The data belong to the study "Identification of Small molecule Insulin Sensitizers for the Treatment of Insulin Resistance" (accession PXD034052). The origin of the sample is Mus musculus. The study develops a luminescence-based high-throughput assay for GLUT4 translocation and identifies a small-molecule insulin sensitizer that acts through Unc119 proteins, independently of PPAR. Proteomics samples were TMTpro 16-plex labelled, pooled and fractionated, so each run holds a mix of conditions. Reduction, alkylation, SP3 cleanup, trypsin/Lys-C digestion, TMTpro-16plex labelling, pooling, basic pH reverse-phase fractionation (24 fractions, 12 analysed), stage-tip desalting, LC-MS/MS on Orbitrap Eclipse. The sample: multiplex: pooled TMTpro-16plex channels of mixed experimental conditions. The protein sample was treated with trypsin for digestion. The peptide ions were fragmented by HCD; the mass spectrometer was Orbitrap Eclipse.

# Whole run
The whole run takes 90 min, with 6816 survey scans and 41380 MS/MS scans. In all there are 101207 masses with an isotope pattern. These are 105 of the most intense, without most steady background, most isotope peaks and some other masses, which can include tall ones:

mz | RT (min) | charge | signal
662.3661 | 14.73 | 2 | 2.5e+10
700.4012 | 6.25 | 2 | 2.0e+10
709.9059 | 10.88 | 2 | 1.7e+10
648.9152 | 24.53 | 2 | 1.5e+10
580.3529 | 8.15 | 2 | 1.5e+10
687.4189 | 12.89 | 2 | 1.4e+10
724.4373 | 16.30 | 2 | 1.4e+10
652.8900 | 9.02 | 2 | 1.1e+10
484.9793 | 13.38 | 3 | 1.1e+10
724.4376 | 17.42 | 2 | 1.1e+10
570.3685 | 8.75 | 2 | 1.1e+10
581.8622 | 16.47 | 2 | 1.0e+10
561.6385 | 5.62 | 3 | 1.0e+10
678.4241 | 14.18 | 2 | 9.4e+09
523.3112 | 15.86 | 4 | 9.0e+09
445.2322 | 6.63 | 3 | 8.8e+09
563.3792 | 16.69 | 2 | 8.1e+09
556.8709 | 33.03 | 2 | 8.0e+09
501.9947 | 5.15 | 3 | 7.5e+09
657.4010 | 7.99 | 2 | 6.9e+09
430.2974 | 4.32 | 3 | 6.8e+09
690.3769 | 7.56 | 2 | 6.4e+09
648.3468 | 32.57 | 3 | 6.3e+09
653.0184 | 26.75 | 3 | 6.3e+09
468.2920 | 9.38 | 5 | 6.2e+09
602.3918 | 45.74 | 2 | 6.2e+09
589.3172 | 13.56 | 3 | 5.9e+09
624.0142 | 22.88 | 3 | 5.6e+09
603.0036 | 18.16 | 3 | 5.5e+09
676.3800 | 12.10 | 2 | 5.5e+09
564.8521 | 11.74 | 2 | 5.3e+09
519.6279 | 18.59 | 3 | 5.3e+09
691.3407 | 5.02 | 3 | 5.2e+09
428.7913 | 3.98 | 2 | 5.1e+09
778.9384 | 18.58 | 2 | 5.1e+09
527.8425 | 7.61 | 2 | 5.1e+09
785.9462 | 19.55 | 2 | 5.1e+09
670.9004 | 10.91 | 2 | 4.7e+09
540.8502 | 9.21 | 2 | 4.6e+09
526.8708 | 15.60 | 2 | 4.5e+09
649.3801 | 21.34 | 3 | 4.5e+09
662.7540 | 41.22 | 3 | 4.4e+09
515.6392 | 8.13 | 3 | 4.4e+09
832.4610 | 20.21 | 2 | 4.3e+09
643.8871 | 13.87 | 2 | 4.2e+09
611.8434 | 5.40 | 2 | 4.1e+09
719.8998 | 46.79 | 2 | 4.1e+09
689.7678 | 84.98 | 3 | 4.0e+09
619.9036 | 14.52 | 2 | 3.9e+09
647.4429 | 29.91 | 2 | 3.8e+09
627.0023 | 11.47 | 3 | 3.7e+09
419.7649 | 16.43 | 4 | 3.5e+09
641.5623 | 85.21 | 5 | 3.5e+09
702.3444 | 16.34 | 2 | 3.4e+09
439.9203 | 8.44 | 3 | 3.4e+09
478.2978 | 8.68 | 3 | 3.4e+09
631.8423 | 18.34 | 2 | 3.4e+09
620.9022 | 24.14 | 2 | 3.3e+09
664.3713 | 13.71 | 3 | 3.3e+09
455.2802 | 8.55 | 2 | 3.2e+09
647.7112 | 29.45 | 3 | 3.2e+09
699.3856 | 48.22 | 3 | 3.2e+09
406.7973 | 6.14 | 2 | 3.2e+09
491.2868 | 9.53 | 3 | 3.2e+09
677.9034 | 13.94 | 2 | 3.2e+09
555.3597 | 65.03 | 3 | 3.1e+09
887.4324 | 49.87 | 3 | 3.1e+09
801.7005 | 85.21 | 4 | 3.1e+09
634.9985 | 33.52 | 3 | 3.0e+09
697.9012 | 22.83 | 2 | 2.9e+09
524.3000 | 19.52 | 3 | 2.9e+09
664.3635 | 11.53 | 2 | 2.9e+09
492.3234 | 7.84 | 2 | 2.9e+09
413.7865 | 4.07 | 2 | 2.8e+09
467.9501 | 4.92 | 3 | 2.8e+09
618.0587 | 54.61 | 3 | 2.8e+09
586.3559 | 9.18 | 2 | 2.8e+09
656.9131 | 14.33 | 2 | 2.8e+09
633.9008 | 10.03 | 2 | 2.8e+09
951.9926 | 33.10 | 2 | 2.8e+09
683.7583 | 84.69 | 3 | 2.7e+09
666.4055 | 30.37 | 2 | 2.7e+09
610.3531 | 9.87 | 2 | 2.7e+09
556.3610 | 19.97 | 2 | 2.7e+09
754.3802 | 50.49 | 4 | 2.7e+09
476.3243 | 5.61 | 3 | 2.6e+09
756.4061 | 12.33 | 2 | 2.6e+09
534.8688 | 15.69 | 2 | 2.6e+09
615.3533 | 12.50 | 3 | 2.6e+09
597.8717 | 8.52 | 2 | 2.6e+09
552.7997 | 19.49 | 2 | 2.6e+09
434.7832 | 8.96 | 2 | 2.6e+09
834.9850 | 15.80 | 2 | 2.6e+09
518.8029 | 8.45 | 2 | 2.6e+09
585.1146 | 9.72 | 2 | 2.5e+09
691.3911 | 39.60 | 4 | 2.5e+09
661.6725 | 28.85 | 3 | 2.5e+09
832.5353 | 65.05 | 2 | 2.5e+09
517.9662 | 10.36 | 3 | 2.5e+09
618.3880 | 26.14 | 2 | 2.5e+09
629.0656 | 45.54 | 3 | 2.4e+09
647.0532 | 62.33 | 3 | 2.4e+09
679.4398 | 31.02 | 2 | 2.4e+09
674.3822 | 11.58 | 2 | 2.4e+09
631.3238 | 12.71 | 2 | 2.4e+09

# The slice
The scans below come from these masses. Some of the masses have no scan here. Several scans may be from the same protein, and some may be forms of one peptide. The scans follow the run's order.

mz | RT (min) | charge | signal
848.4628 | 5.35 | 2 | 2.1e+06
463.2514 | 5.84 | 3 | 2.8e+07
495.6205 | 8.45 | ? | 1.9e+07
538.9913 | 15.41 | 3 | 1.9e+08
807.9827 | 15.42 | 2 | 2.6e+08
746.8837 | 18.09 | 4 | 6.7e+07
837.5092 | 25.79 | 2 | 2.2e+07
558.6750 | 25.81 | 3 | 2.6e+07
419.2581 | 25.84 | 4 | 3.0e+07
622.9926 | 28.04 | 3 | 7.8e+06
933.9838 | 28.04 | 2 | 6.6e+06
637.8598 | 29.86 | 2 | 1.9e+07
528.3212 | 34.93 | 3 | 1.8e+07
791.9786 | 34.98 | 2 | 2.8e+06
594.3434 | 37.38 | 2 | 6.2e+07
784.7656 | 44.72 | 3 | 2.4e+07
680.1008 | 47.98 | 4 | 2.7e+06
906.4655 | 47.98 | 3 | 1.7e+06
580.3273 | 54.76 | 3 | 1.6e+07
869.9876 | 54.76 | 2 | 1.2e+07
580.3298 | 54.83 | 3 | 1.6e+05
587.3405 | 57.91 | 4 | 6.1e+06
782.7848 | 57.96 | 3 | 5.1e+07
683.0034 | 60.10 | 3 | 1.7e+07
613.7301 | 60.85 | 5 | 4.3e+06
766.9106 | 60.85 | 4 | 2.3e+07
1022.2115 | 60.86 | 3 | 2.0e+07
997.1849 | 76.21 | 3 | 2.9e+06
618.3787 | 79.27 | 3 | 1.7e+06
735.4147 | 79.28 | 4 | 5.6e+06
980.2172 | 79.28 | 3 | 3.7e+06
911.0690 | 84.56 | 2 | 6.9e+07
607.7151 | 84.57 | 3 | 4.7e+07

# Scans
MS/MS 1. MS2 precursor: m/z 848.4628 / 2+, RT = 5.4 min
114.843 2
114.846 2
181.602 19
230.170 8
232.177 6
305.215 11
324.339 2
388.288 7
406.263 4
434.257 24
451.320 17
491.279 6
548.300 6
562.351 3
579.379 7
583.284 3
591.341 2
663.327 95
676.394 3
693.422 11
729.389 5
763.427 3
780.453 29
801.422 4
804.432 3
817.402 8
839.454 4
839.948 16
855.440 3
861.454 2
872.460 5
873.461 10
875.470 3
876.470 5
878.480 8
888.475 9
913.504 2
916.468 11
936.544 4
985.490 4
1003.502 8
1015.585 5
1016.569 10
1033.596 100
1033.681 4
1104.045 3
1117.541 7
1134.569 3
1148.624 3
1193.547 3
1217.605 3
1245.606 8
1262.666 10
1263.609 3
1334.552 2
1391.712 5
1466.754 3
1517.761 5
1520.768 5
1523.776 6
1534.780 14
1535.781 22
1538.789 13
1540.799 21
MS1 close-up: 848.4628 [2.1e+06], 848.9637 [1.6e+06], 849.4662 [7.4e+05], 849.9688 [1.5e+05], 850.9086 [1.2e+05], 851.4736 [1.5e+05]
Fragment annotation:
451.320  y1
579.379  y2
693.422  y3
780.453  y4
936.544  y6
1033.596  y7
1148.624  y8
1262.666  y10
434.257  b1
491.279  b2
548.300  b3
663.327  b4
817.402  b6
916.468  b7
1003.502  b8
1117.541  b9
1245.606  b10
562.351  y2-NH3
676.394  y3-NH3
763.427  y4-NH3
1015.585  y7-H2O
1016.569  y7-NH3
985.490  b8-H2O
406.263  a1
888.475  a7
1217.605  a10
839.454  prec-H2O^2+
839.948  prec-NH3^2+
583.284  int PGVSNQ
305.215  intact tag
Candidate: (+304.21)-EGGDPGVSNQK(+304.21)
Reliability: 0.99
Protein: Heat shock 70 kDa protein 12A (Hspa12a, Q8K0U4)

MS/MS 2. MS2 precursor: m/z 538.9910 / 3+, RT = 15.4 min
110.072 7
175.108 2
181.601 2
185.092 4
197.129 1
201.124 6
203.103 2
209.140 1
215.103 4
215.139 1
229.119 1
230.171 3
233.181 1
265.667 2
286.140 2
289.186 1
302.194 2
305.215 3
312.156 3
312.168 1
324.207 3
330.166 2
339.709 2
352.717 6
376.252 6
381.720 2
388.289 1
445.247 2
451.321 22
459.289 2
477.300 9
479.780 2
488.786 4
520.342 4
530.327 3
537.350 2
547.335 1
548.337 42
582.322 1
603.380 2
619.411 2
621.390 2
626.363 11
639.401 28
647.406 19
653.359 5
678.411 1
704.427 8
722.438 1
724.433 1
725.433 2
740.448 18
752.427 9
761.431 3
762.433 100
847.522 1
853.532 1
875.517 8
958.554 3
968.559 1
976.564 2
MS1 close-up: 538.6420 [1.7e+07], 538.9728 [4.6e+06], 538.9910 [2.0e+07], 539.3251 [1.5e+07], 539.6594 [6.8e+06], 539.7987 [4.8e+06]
Fragment annotation:
451.321  y1
639.401  y3
740.448  y4
853.532  y5
968.559  y6
376.252  b1
477.300  b2
548.337  b3
647.406  b4
762.433  b5
875.517  b6
976.564  b7
621.390  y3-H2O
722.438  y4-H2O
459.289  b2-H2O
530.327  b3-H2O
958.554  b7-H2O
520.342  a3
619.411  a4
847.522  a6
175.108  int TT-CO
185.092  int TT-H2O
197.129  int IT-H2O
201.124  int DI-CO
203.103  int TT
215.103  int VD
215.139  int IT
229.119  int DI
286.140  int AVD
312.156  int DIT-H2O
330.166  int DIT
305.215  intact tag
Candidate: (+304.21)-ATAVDITTSK(+304.21)
Reliability: 0.99
Protein: Heat shock 70 kDa protein 12A (Hspa12a, Q8K0U4)

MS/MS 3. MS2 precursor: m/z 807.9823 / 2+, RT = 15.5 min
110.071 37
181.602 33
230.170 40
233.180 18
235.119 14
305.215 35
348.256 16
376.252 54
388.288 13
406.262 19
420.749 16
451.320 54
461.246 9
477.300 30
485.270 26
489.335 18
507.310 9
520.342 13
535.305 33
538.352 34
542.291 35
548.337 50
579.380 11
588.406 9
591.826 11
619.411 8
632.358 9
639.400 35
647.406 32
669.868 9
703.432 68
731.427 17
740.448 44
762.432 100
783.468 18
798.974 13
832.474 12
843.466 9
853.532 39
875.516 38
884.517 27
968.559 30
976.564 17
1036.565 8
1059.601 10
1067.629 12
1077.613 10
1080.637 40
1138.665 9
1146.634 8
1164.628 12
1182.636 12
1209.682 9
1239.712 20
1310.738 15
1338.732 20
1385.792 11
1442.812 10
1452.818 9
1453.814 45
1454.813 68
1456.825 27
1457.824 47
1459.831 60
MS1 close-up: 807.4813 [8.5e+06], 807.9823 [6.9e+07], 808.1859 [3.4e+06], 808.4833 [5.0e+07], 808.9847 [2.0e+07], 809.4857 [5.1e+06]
The same neutral mass as scan 2, in a different charge state and at about the same time. Shared peaks include scan 2's b5, b6, b7, y1, y3, y4, y5 and y6.
Fragment annotation:
451.320  y1
538.352  y2
639.400  y3
740.448  y4
853.532  y5
968.559  y6
1067.629  y7
1138.665  y8
1239.712  y9
376.252  b1
477.300  b2
548.337  b3
647.406  b4
762.432  b5
875.516  b6
976.564  b7
1077.613  b8
1059.601  b8-H2O
1146.634  b9-H2O
348.256  a1
520.342  a3
619.411  a4
798.974  prec-H2O^2+
305.215  intact tag
Candidate: (+304.21)-ATAVDITTSK(+304.21)
Reliability: 0.99
Protein: Heat shock 70 kDa protein 12A (Hspa12a, Q8K0U4)

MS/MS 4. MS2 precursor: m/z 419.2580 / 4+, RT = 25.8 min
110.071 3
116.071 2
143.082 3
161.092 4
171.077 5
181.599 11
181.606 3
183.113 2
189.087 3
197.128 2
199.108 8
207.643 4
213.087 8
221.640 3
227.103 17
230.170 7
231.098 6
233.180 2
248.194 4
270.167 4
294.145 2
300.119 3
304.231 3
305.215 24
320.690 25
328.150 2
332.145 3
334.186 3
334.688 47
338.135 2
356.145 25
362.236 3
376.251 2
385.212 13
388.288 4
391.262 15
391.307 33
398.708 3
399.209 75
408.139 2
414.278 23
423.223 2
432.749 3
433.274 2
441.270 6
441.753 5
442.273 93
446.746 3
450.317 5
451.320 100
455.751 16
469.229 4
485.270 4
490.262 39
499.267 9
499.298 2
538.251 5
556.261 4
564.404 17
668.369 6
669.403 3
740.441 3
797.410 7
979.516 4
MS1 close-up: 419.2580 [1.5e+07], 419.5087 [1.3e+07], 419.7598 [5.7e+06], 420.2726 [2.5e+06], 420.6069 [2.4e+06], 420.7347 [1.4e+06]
Fragment annotation:
451.320  y1
564.404  y2
442.273  b1
221.640  b1^2+
270.167  b2^2+
668.369  b3
334.688  b3^2+
797.410  b4
399.209  b4^2+
455.751  b5^2+
499.267  b6^2+
446.746  b5-H2O^2+
979.516  b6-H2O
490.262  b6-H2O^2+
414.278  a1
199.108  int PE-CO
227.103  int PE
338.135  int PEE-H2O
356.145  int PEE
469.229  int PEEL
556.261  int PEELS
110.071  imm H
305.215  intact tag
Candidate: (+304.21)-HPEELSLLK(+304.21)
Reliability: 0.99
Protein: Fermitin family homolog 2 (Fermt2, Q8CIB5)

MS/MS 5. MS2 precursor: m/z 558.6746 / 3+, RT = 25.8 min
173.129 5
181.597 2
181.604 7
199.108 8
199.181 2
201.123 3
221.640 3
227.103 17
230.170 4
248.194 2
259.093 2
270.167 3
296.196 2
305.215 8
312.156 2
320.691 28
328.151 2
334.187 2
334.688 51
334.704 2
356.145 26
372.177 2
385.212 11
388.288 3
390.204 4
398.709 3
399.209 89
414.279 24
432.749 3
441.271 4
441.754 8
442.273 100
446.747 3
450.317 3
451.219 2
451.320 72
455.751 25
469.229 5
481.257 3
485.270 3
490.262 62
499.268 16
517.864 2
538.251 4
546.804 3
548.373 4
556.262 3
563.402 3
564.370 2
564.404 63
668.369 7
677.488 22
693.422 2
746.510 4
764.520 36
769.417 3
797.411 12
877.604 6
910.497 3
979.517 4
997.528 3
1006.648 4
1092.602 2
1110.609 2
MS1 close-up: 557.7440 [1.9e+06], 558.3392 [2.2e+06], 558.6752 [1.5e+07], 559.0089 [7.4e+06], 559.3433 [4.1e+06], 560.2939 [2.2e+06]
Same neutral mass as scan 4, in a different charge state and at about the same time. Recurring here: that scan's b3, b3^2+, b4, b4^2+, b5^2+, b6^2+, y1 and y2.
Fragment annotation:
451.320  y1
564.404  y2
677.488  y3
764.520  y4
877.604  y5
1006.648  y6
442.273  b1
221.640  b1^2+
270.167  b2^2+
668.369  b3
334.688  b3^2+
797.411  b4
399.209  b4^2+
910.497  b5
455.751  b5^2+
997.528  b6
499.268  b6^2+
1110.609  b7
746.510  y4-H2O
390.204  b4-H2O^2+
446.747  b5-H2O^2+
979.517  b6-H2O
490.262  b6-H2O^2+
1092.602  b7-H2O
546.804  b7-H2O^2+
414.279  a1
769.417  a4
173.129  int LS-CO
199.108  int PE-CO
201.123  int LS
227.103  int PE
259.093  int EE
356.145  int PEE
372.177  int EEL
469.229  int PEEL
556.262  int PEELS
305.215  intact tag
Candidate: (+304.21)-HPEELSLLK(+304.21)
Reliability: 0.99
Protein: Fermitin family homolog 2 (Fermt2, Q8CIB5)

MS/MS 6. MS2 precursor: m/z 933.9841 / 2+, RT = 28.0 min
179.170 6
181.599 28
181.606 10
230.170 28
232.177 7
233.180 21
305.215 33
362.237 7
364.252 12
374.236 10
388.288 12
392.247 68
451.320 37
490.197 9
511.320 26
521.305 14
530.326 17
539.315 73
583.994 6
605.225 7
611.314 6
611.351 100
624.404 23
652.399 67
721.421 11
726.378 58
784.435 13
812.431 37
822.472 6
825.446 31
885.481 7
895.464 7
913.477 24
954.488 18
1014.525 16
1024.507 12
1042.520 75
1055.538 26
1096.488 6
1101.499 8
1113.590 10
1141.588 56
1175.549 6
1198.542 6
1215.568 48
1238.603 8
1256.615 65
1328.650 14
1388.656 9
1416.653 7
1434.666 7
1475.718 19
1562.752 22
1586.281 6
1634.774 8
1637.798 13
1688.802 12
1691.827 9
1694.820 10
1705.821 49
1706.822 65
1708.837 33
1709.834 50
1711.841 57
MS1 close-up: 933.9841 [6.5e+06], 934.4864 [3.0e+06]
Fragment annotation:
451.320  y1
611.351  y2
726.378  y3
825.446  y4
954.488  y5
1055.538  y6
1215.568  y7
1328.650  y8
1475.718  y9
392.247  b1
539.315  b2
652.399  b3
812.431  b4
913.477  b5
1042.520  b6
1141.588  b7
1256.615  b8
1416.653  b9
1198.542  y7-NH3
521.305  b2-H2O
895.464  b5-H2O
1024.507  b6-H2O
1238.603  b8-H2O
364.252  a1
511.320  a2
624.404  a3
784.435  a4
885.481  a5
1014.525  a6
1113.590  a7
1388.656  a9
490.197  int C(+57.02)TEV
305.215  intact tag
Candidate: (+304.21)-SFIC(+57.02)TEVDC(+57.02)K(+304.21)
Reliability: 0.99
Protein: Fermitin family homolog 2 (Fermt2, Q8CIB5)

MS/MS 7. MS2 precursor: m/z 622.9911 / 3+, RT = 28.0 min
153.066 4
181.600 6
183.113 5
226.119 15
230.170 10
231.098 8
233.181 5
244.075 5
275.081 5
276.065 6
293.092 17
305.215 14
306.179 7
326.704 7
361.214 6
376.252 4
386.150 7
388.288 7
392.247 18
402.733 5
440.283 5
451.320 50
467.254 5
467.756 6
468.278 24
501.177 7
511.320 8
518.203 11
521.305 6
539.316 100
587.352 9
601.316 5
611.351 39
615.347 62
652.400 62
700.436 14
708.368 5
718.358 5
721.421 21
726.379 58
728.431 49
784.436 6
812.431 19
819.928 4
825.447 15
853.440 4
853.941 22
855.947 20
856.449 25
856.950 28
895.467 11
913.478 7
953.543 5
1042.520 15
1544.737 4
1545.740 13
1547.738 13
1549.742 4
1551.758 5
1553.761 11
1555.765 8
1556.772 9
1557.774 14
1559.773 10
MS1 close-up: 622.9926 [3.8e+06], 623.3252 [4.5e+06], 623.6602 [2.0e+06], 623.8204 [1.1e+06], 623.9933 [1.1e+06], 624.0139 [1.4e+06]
The same neutral mass as scan 6, at another charge and at about the same time. Shared peaks include scan 6's b3, b4, b5, b6, y1, y2, y3 and y4.
Fragment annotation:
451.320  y1
611.351  y2
306.179  y2^2+
726.379  y3
825.447  y4
392.247  b1
539.316  b2
652.400  b3
812.431  b4
913.478  b5
1042.520  b6
708.368  y3-H2O
521.305  b2-H2O
895.467  b5-H2O
511.320  a2
784.436  a4
231.098  int TE
276.065  int DC(+57.02)
305.215  intact tag
Candidate: (+304.21)-SFIC(+57.02)TEVDC(+57.02)K(+304.21)
Reliability: 0.99
Protein: Fermitin family homolog 2 (Fermt2, Q8CIB5)

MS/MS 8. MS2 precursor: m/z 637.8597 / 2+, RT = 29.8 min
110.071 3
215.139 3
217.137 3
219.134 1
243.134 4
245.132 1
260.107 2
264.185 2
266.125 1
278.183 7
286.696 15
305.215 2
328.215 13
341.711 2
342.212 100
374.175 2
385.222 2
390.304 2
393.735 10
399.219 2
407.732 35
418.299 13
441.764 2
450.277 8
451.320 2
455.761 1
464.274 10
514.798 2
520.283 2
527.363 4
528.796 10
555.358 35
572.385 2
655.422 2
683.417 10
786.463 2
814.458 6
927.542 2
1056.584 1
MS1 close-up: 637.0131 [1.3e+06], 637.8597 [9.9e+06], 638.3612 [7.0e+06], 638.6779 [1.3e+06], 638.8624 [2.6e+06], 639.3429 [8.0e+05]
Fragment annotation:
219.134  y2
418.299  b1
555.358  b2
683.417  b3
814.458  b4
407.732  b4^2+
927.542  b5
464.274  b5^2+
1056.584  b6
528.796  b6^2+
399.219  b4-NH3^2+
455.761  b5-NH3^2+
520.283  b6-NH3^2+
390.304  a1
527.363  a2
655.422  a3
786.463  a4
215.139  int IE-CO
217.137  int MI-CO
243.134  int IE
245.132  int MI
260.107  int QM
266.125  int HQ
374.175  int MIE
110.071  imm H
305.215  intact tag
Candidate: (+304.21)-LHQMIELS
Reliability: 0.99
Protein: Heat shock 70 kDa protein 12A (Hspa12a, Q8K0U4)

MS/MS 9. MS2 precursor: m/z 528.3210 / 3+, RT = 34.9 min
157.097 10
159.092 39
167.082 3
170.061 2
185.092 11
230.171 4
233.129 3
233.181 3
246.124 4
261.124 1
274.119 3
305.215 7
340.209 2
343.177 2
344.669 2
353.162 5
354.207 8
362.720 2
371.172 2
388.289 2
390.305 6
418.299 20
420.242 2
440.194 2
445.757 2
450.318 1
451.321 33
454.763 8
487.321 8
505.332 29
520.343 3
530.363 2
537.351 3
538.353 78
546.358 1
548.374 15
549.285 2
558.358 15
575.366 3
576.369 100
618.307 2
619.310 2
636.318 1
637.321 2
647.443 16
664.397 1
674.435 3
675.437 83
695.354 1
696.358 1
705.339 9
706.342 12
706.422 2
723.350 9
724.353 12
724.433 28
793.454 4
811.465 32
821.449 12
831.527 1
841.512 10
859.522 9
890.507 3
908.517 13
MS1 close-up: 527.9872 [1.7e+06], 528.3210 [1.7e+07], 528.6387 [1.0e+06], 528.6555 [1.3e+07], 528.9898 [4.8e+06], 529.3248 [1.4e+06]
Fragment annotation:
451.321  y1
538.353  y2
724.433  y3
362.720  y3^2+
811.465  y4
908.517  y5
454.763  y5^2+
418.299  b1
505.332  b2
576.369  b3
675.437  b4
859.522  b6
520.343  y2-H2O
706.422  y3-H2O
354.207  y3-NH3^2+
793.454  y4-H2O
890.507  y5-H2O
445.757  y5-H2O^2+
487.321  b2-H2O
558.358  b3-H2O
841.512  b6-H2O
390.305  a1
548.374  a3
647.443  a4
831.527  a6
157.097  int PS-CO
167.082  int PS-H2O
185.092  int PS
246.124  int SW-CO
274.119  int SW
353.162  int PSW-H2O
371.172  int PSW
159.092  imm W
305.215  intact tag
Candidate: (+304.21)-ISAVPSWSK(+304.21)
Reliability: 0.99
Protein: Serine/threonine-protein phosphatase 2A activator (Ptpa, P58389)

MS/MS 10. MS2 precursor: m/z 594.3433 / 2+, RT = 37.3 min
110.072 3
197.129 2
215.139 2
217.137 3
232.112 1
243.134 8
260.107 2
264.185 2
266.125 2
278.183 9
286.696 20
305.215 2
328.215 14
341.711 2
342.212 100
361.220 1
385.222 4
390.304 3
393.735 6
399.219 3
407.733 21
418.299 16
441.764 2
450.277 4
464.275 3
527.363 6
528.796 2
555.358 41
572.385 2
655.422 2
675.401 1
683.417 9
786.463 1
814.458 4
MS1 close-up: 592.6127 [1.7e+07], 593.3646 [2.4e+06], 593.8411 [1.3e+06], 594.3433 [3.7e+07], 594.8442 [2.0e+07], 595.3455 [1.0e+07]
Against scan 8, the neutral mass is about 87.03 Da lighter. Shared peaks include that scan's b1, b2, b3, b4, b4^2+, b5^2+ and b6^2+.
Fragment annotation:
418.299  b1
555.358  b2
683.417  b3
814.458  b4
407.733  b4^2+
464.275  b5^2+
528.796  b6^2+
243.134  y2-H2O
399.219  b4-NH3^2+
390.304  a1
527.363  a2
655.422  a3
786.463  a4
110.072  imm H
305.215  intact tag
Candidate: (+304.21)-LHQMIEL
Reliability: 0.98
Protein: Heat shock 70 kDa protein 12A (Hspa12a, Q8K0U4)

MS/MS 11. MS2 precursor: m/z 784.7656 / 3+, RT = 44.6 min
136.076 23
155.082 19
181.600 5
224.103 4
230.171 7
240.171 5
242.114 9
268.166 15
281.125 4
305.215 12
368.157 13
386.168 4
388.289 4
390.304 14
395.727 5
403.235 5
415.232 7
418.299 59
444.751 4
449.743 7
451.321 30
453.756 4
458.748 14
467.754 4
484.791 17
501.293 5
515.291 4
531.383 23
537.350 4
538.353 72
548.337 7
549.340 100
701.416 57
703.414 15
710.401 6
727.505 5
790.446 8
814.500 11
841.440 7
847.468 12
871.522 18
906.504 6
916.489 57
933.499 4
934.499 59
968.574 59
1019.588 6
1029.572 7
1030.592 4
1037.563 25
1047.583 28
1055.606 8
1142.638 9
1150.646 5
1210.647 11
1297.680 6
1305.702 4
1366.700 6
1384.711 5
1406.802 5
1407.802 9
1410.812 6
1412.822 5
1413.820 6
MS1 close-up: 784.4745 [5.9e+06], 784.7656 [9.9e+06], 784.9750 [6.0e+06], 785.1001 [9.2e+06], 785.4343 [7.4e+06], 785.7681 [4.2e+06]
Fragment annotation:
451.321  y1
538.353  y2
701.416  y3
814.500  y4
871.522  y5
968.574  y6
484.791  y6^2+
1055.606  y7
1142.638  y8
1305.702  y9
418.299  b1
549.340  b2
703.414  b4
790.446  b5
847.468  b6
934.499  b7
1047.583  b8
1210.647  b9
1297.680  b10
1384.711  b11
916.489  b7-H2O
1029.572  b8-H2O
1366.700  b11-H2O
390.304  a1
906.504  a7
1019.588  a8
155.082  int PG
224.103  int PGS-H2O
242.114  int PGS
268.166  int PGL
386.168  int PGSGS
136.076  imm Y
305.215  intact tag
Candidate: (+304.21)-IMPGSGSIYSSPGLYSK(+304.21)
Reliability: 0.99
Protein: Fermitin family homolog 2 (Fermt2, Q8CIB5)

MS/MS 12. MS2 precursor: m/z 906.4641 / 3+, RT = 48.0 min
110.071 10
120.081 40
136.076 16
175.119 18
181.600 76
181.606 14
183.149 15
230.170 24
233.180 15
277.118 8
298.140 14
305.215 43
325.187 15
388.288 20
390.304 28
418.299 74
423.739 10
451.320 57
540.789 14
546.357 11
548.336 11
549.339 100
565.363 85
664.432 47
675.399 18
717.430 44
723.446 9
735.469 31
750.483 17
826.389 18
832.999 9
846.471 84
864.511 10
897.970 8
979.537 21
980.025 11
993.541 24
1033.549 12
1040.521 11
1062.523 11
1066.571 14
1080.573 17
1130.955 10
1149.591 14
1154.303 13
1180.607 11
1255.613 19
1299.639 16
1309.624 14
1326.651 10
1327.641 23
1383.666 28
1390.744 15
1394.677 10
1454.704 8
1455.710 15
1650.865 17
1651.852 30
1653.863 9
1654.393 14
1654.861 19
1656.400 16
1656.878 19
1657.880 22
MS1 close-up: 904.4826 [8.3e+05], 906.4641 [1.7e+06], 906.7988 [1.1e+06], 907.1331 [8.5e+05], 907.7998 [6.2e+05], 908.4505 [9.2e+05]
Fragment annotation:
451.320  y1
565.363  y2
664.432  y3
735.469  y4
864.511  y5
979.537  y6
1066.571  y7
1180.607  y8
1390.744  y10
418.299  b1
549.339  b2
717.430  b4
846.471  b5
993.541  b6
1080.573  b7
1327.641  b9
548.336  y2-NH3
1149.591  b8-H2O
1309.624  b9-H2O
390.304  a1
1299.639  a9
277.118  int EF
298.140  int PAE
325.187  int PLN
120.081  imm F
305.215  intact tag
Candidate: (+304.21)-IMPAEFSSC(+57.02)PLNSDEAVNK(+304.21)
Reliability: 0.99
Protein: Ester hydrolase C11orf54 homolog (Q91V76)

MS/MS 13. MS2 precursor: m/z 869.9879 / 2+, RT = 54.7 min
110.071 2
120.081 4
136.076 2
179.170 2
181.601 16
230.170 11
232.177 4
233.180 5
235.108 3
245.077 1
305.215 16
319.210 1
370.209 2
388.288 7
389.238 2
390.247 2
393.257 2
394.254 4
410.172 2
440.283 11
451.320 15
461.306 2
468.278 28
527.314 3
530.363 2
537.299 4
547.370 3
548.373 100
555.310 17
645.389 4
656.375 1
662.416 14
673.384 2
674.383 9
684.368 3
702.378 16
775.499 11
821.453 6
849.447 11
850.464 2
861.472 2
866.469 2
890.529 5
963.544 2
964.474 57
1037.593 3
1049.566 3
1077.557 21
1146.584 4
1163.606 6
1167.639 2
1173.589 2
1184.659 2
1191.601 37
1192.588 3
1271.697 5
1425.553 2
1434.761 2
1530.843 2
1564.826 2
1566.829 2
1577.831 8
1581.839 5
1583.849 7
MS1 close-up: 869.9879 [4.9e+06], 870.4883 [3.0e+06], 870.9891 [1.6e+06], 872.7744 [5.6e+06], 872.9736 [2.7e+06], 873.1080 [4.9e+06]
Fragment annotation:
451.320  y1
548.373  y2
662.416  y3
775.499  y4
890.529  y5
1037.593  y6
1184.659  y7
1271.697  y8
468.278  b1
555.310  b2
702.378  b3
849.447  b4
964.474  b5
1077.557  b6
1191.601  b7
530.363  y2-H2O
645.389  y3-NH3
1167.639  y7-NH3
537.299  b2-H2O
684.368  b3-H2O
1173.589  b7-H2O
440.283  a1
527.314  a2
674.383  a3
821.453  a4
1049.566  a6
1163.606  a7
861.472  prec-NH3^2+
235.108  int SF
410.172  int FFD
120.081  imm F
136.076  imm Y
305.215  intact tag
Candidate: (+304.21)-YSFFDLNPK(+304.21)
Reliability: 0.99
Protein: Fermitin family homolog 2 (Fermt2, Q8CIB5)

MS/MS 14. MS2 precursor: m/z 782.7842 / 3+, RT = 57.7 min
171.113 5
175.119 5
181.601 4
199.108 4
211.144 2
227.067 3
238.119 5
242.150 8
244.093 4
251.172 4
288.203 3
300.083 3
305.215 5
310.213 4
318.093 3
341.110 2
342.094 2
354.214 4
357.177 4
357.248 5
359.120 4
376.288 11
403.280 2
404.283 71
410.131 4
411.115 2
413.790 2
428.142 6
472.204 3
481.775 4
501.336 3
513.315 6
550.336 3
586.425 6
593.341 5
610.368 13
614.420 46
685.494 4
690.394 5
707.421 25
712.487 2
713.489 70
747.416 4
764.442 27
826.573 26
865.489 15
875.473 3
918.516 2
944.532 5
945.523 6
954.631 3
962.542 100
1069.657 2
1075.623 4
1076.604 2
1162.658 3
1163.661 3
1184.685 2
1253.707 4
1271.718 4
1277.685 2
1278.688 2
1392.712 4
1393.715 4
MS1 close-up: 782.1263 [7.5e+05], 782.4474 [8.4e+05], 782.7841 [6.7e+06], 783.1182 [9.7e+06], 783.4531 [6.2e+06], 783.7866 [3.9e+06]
Fragment annotation:
175.119  y1
288.203  y2
513.315  y4
610.368  y5
707.421  y6
354.214  y6^2+
764.442  y7
865.489  y8
962.542  y9
481.775  y9^2+
1075.623  y10
1162.658  y11
1277.685  y12
1392.712  y13
404.283  b1
501.336  b2
614.420  b3
713.489  b4
826.573  b5
954.631  b6
1069.657  b7
1184.685  b8
1271.718  b9
593.341  y5-NH3
690.394  y6-NH3
747.416  y7-NH3
944.532  y9-H2O
945.523  y9-NH3
1253.707  b9-H2O
376.288  a1
586.425  a3
685.494  a4
171.113  int PT-CO
199.108  int PT
211.144  int PI
242.150  int IQ
244.093  int QD
300.083  int DDS-H2O
310.213  int PIV
318.093  int DDS
357.177  int IQD
359.120  int QDD
472.204  int IQDD
305.215  intact tag
1163.661  y11 isotope
1278.688  y12 isotope
1393.715  y13 isotope
Candidate: (+304.21)-VPIVIQDDSLPTGPPPQIR
Reliability: 0.99
Protein: SUZ RNA-binding domain-containing (Szrd1, Q6NXN1)

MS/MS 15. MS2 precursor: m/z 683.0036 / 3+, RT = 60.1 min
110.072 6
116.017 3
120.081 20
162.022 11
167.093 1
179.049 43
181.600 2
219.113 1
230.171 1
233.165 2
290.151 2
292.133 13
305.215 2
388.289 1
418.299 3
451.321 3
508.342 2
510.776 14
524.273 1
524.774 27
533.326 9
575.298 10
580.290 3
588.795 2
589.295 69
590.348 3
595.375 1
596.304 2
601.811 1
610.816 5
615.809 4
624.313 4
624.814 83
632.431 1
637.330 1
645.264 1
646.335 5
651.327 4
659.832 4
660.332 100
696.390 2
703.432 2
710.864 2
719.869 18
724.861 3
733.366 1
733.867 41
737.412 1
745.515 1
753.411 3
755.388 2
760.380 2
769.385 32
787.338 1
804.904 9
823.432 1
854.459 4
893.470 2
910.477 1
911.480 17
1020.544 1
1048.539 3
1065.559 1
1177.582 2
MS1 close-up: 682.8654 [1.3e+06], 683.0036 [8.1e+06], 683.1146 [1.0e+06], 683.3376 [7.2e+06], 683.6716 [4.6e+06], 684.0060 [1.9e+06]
Fragment annotation:
179.049  y1
292.133  y2
418.299  b1
533.326  b2
696.390  b3
753.411  b4
854.459  b5
911.480  b6
1048.539  b7
524.774  b7^2+
1177.582  b8
589.295  b8^2+
624.814  b9^2+
660.332  b10^2+
733.867  b11^2+
769.385  b12^2+
804.904  b13^2+
893.470  b6-H2O
580.290  b8-H2O^2+
615.809  b9-H2O^2+
651.327  b10-H2O^2+
724.861  b11-H2O^2+
760.380  b12-H2O^2+
1020.544  a7
219.113  int AF
290.151  int AAF
110.072  imm H
120.081  imm F
305.215  intact tag
Candidate: (+304.21)-IDYGTGHEAAFAAFLC(+57.02)
Reliability: 0.99
Protein: Serine/threonine-protein phosphatase 2A activator (Ptpa, P58389)

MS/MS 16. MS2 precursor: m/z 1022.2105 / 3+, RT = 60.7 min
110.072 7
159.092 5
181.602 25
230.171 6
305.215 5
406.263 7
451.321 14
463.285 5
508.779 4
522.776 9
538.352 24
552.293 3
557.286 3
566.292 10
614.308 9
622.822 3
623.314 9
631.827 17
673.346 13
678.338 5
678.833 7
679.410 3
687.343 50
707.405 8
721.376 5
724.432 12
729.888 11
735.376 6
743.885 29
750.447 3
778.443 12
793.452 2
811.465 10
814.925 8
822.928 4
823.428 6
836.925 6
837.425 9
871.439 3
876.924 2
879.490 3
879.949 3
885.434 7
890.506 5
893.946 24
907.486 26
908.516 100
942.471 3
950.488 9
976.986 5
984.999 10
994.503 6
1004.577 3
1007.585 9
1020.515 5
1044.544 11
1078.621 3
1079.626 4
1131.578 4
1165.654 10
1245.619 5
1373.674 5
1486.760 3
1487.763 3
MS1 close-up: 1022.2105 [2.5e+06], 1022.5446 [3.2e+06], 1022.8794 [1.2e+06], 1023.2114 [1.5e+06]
Compared with scan 9, the neutral mass is about 1481.67 Da heavier. The peaks in common include scan 9's y1, y2, y3, y4 and y5.
Fragment annotation:
451.321  y1
538.352  y2
724.432  y3
811.465  y4
908.516  y5
1007.585  y6
1078.621  y7
1165.654  y8
406.263  b1
463.285  b2
707.405  b4
778.443  b5
907.486  b6
1044.544  b7
522.776  b7^2+
1131.578  b8
566.292  b8^2+
1245.619  b9
623.314  b9^2+
1373.674  b10
687.343  b10^2+
1486.760  b11
743.885  b11^2+
836.925  b12^2+
893.946  b13^2+
950.488  b14^2+
793.452  y4-H2O
890.506  y5-H2O
557.286  b8-H2O^2+
614.308  b9-H2O^2+
678.338  b10-H2O^2+
678.833  b10-NH3^2+
735.376  b11-NH3^2+
885.434  b13-NH3^2+
984.999  b15-H2O^2+
1020.515  b16-H2O^2+
679.410  a4
750.447  a5
879.490  a6
110.072  imm H
159.092  imm W
305.215  intact tag
837.425  b12^2+ isotope
1079.626  y7 isotope
1487.763  b11 isotope
Candidate: (+304.21)-TGPFAEHSNQLWNISAVPSWSK(+304.21)
Reliability: 0.99
Protein: Serine/threonine-protein phosphatase 2A activator (Ptpa, P58389)

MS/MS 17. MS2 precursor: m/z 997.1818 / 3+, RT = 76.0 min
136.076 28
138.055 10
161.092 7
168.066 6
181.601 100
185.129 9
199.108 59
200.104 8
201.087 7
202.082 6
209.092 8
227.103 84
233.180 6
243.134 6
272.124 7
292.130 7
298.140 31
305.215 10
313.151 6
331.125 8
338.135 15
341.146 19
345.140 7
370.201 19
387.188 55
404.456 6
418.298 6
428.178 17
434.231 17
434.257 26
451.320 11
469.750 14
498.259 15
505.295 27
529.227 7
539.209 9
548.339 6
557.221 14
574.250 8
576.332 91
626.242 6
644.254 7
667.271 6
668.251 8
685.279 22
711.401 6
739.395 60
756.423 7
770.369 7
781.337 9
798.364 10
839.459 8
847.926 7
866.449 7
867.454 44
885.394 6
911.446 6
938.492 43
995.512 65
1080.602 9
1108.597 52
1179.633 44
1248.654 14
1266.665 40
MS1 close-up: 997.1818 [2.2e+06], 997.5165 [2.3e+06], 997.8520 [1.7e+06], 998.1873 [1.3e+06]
Fragment annotation:
161.092  y2
387.188  y4
434.257  b1
505.295  b2
576.332  b3
739.395  b4
867.454  b5
938.492  b6
995.512  b7
1108.597  b8
1179.633  b9
1266.665  b10
272.124  y3-H2O
1248.654  b10-H2O
548.339  a3
711.401  a4
839.459  a5
1080.602  a8
185.129  int LA
199.108  int PE-CO
200.104  int QA
201.087  int EA
202.082  int NS
209.092  int PE-H2O
227.103  int PE
243.134  int LE
292.130  int YQ
298.140  int PEA
331.125  int ENS
341.146  int PEN
345.140  int SEQ
428.178  int SPEN
557.221  int PENSE
685.279  int PENSEQ
136.076  imm Y
305.215  intact tag
Candidate: (+304.21)-EAAYQAGLASPENSEQLIIALEPEAA
Reliability: 0.90
Protein: Heat shock 70 kDa protein 12A (Hspa12a, Q8K0U4)

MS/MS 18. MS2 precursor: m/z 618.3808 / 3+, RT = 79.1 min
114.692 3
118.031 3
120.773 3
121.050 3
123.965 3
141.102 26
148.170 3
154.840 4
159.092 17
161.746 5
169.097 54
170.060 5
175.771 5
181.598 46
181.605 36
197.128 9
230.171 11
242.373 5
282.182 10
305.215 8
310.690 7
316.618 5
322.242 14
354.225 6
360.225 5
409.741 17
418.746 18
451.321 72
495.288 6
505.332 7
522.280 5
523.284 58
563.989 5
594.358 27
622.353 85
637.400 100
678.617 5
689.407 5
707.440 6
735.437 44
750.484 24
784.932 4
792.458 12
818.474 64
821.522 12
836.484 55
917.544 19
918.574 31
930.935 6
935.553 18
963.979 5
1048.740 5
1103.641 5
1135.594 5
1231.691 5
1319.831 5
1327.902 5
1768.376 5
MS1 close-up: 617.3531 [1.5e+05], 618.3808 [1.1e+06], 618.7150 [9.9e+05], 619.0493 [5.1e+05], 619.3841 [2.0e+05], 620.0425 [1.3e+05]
Fragment annotation:
451.321  y1
637.400  y2
750.484  y3
821.522  y4
918.574  y5
523.284  b1
622.353  b2
735.437  b3
836.484  b4
935.553  b5
1103.641  b7
310.690  y2-NH3^2+
818.474  b4-H2O
917.544  b5-H2O
495.288  a1
594.358  a2
707.440  a3
141.102  int PA-CO
169.097  int PA
197.128  int VP
282.182  int PAI
159.092  imm W
305.215  intact tag
Candidate: (+304.21)-W(+31.99)VITVPAIWK(+304.21)
Reliability: 0.90
Protein: Heat shock 70 kDa protein 12A (Hspa12a, Q8K0U4) (or a close relative)

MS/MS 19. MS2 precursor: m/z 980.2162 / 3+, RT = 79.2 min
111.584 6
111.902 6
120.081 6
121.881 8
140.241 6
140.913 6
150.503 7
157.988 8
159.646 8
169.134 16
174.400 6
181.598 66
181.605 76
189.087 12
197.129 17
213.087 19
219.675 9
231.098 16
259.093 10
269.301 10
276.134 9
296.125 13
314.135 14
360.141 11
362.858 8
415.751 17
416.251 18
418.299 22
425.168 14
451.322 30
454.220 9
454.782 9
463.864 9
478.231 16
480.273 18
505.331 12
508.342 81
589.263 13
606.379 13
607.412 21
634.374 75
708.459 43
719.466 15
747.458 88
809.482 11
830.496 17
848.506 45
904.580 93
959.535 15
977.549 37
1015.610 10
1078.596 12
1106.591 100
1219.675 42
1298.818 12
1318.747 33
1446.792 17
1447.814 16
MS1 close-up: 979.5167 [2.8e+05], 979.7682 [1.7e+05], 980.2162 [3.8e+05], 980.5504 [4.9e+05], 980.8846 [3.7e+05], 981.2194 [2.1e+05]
Fragment annotation:
451.322  y1
508.342  y2
607.412  y3
708.459  y4
904.580  y6
418.299  b1
505.331  b2
634.374  b3
747.458  b4
848.506  b5
977.549  b6
1106.591  b7
1219.675  b8
1318.747  b9
1446.792  b10
1015.610  y7-NH3
830.496  b5-H2O
959.535  b6-H2O
606.379  a3
719.466  a4
1078.596  a7
169.134  int PV-CO
197.129  int PV
213.087  int PD
231.098  int TE
259.093  int EE
276.134  int FQ
296.125  int PDT-H2O
314.135  int PDT
360.141  int TEE
589.263  int PDTFQ
120.081  imm F
Candidate: (+304.21)-LSEITEELVQPDTFQPVTVGK(+304.21)
Reliability: 0.99
Protein: Guanine nucleotide exchange factor subunit RIC1 (Ric1, Q69ZJ7)

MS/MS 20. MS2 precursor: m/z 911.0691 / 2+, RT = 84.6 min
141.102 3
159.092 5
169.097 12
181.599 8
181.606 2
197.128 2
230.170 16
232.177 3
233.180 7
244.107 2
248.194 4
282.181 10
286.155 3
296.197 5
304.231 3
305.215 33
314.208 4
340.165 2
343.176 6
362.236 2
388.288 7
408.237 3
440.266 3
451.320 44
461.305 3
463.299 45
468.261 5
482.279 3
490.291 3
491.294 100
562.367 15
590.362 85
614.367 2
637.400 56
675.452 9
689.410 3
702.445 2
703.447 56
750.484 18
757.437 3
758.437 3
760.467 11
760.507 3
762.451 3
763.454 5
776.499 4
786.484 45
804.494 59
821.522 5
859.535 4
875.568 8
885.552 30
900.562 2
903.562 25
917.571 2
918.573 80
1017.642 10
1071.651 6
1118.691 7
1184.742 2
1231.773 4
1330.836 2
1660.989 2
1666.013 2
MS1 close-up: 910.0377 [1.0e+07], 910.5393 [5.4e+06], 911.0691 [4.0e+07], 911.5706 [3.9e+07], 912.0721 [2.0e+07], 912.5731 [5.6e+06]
Against scan 18, the neutral mass is about 32.00 Da lighter. The peaks in common include that scan's y1, y2, y3, y4 and y5. Shifted by that mass: that scan's b1 to 491.294, b2 to 590.362, b3 to 703.447, b4 to 804.494, b5 to 903.562.
Fragment annotation:
451.320  y1
637.400  y2
750.484  y3
821.522  y4
918.573  y5
1017.642  y6
1118.691  y7
1231.773  y8
1330.836  y9
491.294  b1
590.362  b2
703.447  b3
804.494  b4
903.562  b5
1071.651  b7
1184.742  b8
786.484  b4-H2O
885.552  b5-H2O
463.299  a1
562.367  a2
675.452  a3
776.499  a4
875.568  a5
141.102  int PA-CO
169.097  int PA
197.128  int VP
282.181  int PAI
296.197  int VIT-H2O
314.208  int VIT
468.261  int PAIW
159.092  imm W
305.215  intact tag
Candidate: (+304.21)-WVITVPAIWK(+304.21)
Reliability: 0.90
Other contenders: (+304.21)-WVLTVPAIWK(+304.21) 0.05
Mass alone cannot separate the I and L versions.
Protein: Heat shock 70 kDa protein 12A (Hspa12a, Q8K0U4) (or a close relative)

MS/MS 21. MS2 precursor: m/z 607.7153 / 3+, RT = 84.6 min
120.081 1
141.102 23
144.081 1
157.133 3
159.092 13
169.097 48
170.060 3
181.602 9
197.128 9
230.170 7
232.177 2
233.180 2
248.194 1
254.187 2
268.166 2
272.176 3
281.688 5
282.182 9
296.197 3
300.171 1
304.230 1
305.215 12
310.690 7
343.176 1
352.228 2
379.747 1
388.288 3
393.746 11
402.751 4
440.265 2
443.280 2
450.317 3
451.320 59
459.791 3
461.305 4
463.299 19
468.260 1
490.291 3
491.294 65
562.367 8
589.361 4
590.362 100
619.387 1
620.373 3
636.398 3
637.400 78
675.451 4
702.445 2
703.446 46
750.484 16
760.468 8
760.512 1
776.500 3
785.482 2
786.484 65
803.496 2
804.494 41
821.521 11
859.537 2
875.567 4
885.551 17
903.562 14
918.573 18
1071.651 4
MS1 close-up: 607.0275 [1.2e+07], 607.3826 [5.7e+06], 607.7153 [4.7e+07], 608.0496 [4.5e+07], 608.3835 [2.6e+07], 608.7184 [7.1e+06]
Same neutral mass as scan 20, at another charge and at about the same time. The peaks in common include scan 20's b4, b5, b7, y1, y2, y3, y4 and y5.
Fragment annotation:
451.320  y1
637.400  y2
750.484  y3
821.521  y4
918.573  y5
459.791  y5^2+
491.294  b1
590.362  b2
703.446  b3
804.494  b4
903.562  b5
1071.651  b7
619.387  y2-H2O
620.373  y2-NH3
310.690  y2-NH3^2+
402.751  y4-NH3^2+
786.484  b4-H2O
885.551  b5-H2O
463.299  a1
562.367  a2
675.451  a3
776.500  a4
875.567  a5
141.102  int PA-CO
169.097  int PA
197.128  int VP
268.166  int VPA
272.176  int IW-CO
282.182  int PAI
300.171  int IW
468.260  int PAIW
159.092  imm W
305.215  intact tag
Candidate: (+304.21)-WVITVPAIWK(+304.21)
Reliability: 0.90
Other contenders: (+304.21)-WVLTVPAIWK(+304.21) 0.05
Mass alone cannot separate the I and L versions.
Protein: Heat shock 70 kDa protein 12A (Hspa12a, Q8K0U4) (or a close relative)

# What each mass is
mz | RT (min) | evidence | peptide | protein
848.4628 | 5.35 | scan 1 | (+304.21)-EGGDPGVSNQK(+304.21) | Hspa12a
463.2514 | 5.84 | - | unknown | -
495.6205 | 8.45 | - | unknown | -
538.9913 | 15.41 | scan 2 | (+304.21)-ATAVDITTSK(+304.21) | Hspa12a
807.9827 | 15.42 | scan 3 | (+304.21)-ATAVDITTSK(+304.21) | Hspa12a
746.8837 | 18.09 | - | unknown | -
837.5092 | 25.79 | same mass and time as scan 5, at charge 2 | (+304.21)-HPEELSLLK(+304.21) | Fermt2
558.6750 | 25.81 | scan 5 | (+304.21)-HPEELSLLK(+304.21) | Fermt2
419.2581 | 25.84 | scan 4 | (+304.21)-HPEELSLLK(+304.21) | Fermt2
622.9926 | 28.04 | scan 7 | (+304.21)-SFIC(+57.02)TEVDC(+57.02)K(+304.21) | Fermt2
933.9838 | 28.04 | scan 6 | (+304.21)-SFIC(+57.02)TEVDC(+57.02)K(+304.21) | Fermt2
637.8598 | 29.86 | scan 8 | (+304.21)-LHQMIELS | Hspa12a
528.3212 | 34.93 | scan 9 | (+304.21)-ISAVPSWSK(+304.21) | Ptpa
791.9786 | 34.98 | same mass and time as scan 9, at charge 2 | (+304.21)-ISAVPSWSK(+304.21) | Ptpa
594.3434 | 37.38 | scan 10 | (+304.21)-LHQMIEL | Hspa12a
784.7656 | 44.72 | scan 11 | (+304.21)-IMPGSGSIYSSPGLYSK(+304.21) | Fermt2
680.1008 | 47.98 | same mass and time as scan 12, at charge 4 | (+304.21)-IMPAEFSSC(+57.02)PLNSDEAVNK(+304.21) | Ester hydrolase C11orf54 homolog (Q91V76)
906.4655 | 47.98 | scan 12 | (+304.21)-IMPAEFSSC(+57.02)PLNSDEAVNK(+304.21) | Ester hydrolase C11orf54 homolog (Q91V76)
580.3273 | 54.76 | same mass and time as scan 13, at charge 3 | (+304.21)-YSFFDLNPK(+304.21) | Fermt2
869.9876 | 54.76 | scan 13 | (+304.21)-YSFFDLNPK(+304.21) | Fermt2
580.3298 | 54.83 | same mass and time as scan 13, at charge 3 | (+304.21)-YSFFDLNPK(+304.21) | Fermt2
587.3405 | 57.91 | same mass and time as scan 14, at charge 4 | (+304.21)-VPIVIQDDSLPTGPPPQIR | Szrd1
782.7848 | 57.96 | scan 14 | (+304.21)-VPIVIQDDSLPTGPPPQIR | Szrd1
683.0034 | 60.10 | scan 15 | (+304.21)-IDYGTGHEAAFAAFLC(+57.02) | Ptpa
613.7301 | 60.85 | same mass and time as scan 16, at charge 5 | (+304.21)-TGPFAEHSNQLWNISAVPSWSK(+304.21) | Ptpa
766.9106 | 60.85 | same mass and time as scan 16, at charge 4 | (+304.21)-TGPFAEHSNQLWNISAVPSWSK(+304.21) | Ptpa
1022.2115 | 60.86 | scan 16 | (+304.21)-TGPFAEHSNQLWNISAVPSWSK(+304.21) | Ptpa
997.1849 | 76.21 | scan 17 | (+304.21)-EAAYQAGLASPENSEQLIIALEPEAA | Hspa12a
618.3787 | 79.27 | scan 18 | (+304.21)-W(+31.99)VITVPAIWK(+304.21) | Hspa12a (or a close relative)
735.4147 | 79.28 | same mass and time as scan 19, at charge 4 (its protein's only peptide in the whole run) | (+304.21)-LSEITEELVQPDTFQPVTVGK(+304.21) | Ric1 (rests on one peptide)
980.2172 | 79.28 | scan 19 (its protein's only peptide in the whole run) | (+304.21)-LSEITEELVQPDTFQPVTVGK(+304.21) | Ric1 (rests on one peptide)
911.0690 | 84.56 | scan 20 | (+304.21)-WVITVPAIWK(+304.21) | Hspa12a (or a close relative)
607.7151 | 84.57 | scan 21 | (+304.21)-WVITVPAIWK(+304.21) | Hspa12a (or a close relative)

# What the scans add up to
- Scans 1, 2, 3, 8, 10, 17, 18, 20 and 21: 6 peptides of Heat shock 70 kDa protein 12A (Hspa12a, Q8K0U4). These scans cover residues 88-98, 199-208, 217-242, 251-258 and 655-664 of its 675 residues. 1 of the peptides could also come from a close relative.
- Scans 4, 5, 6, 7, 11 and 13: 4 peptides of Fermitin family homolog 2 (Fermt2, Q8CIB5). These scans cover residues 134-142, 171-187, 277-285 and 635-644 of its 680 residues.
- Scans 9, 15 and 16: 3 peptides of Serine/threonine-protein phosphatase 2A activator (Ptpa, P58389). These scans cover residues 149-164 and 265-286 of its 323 residues.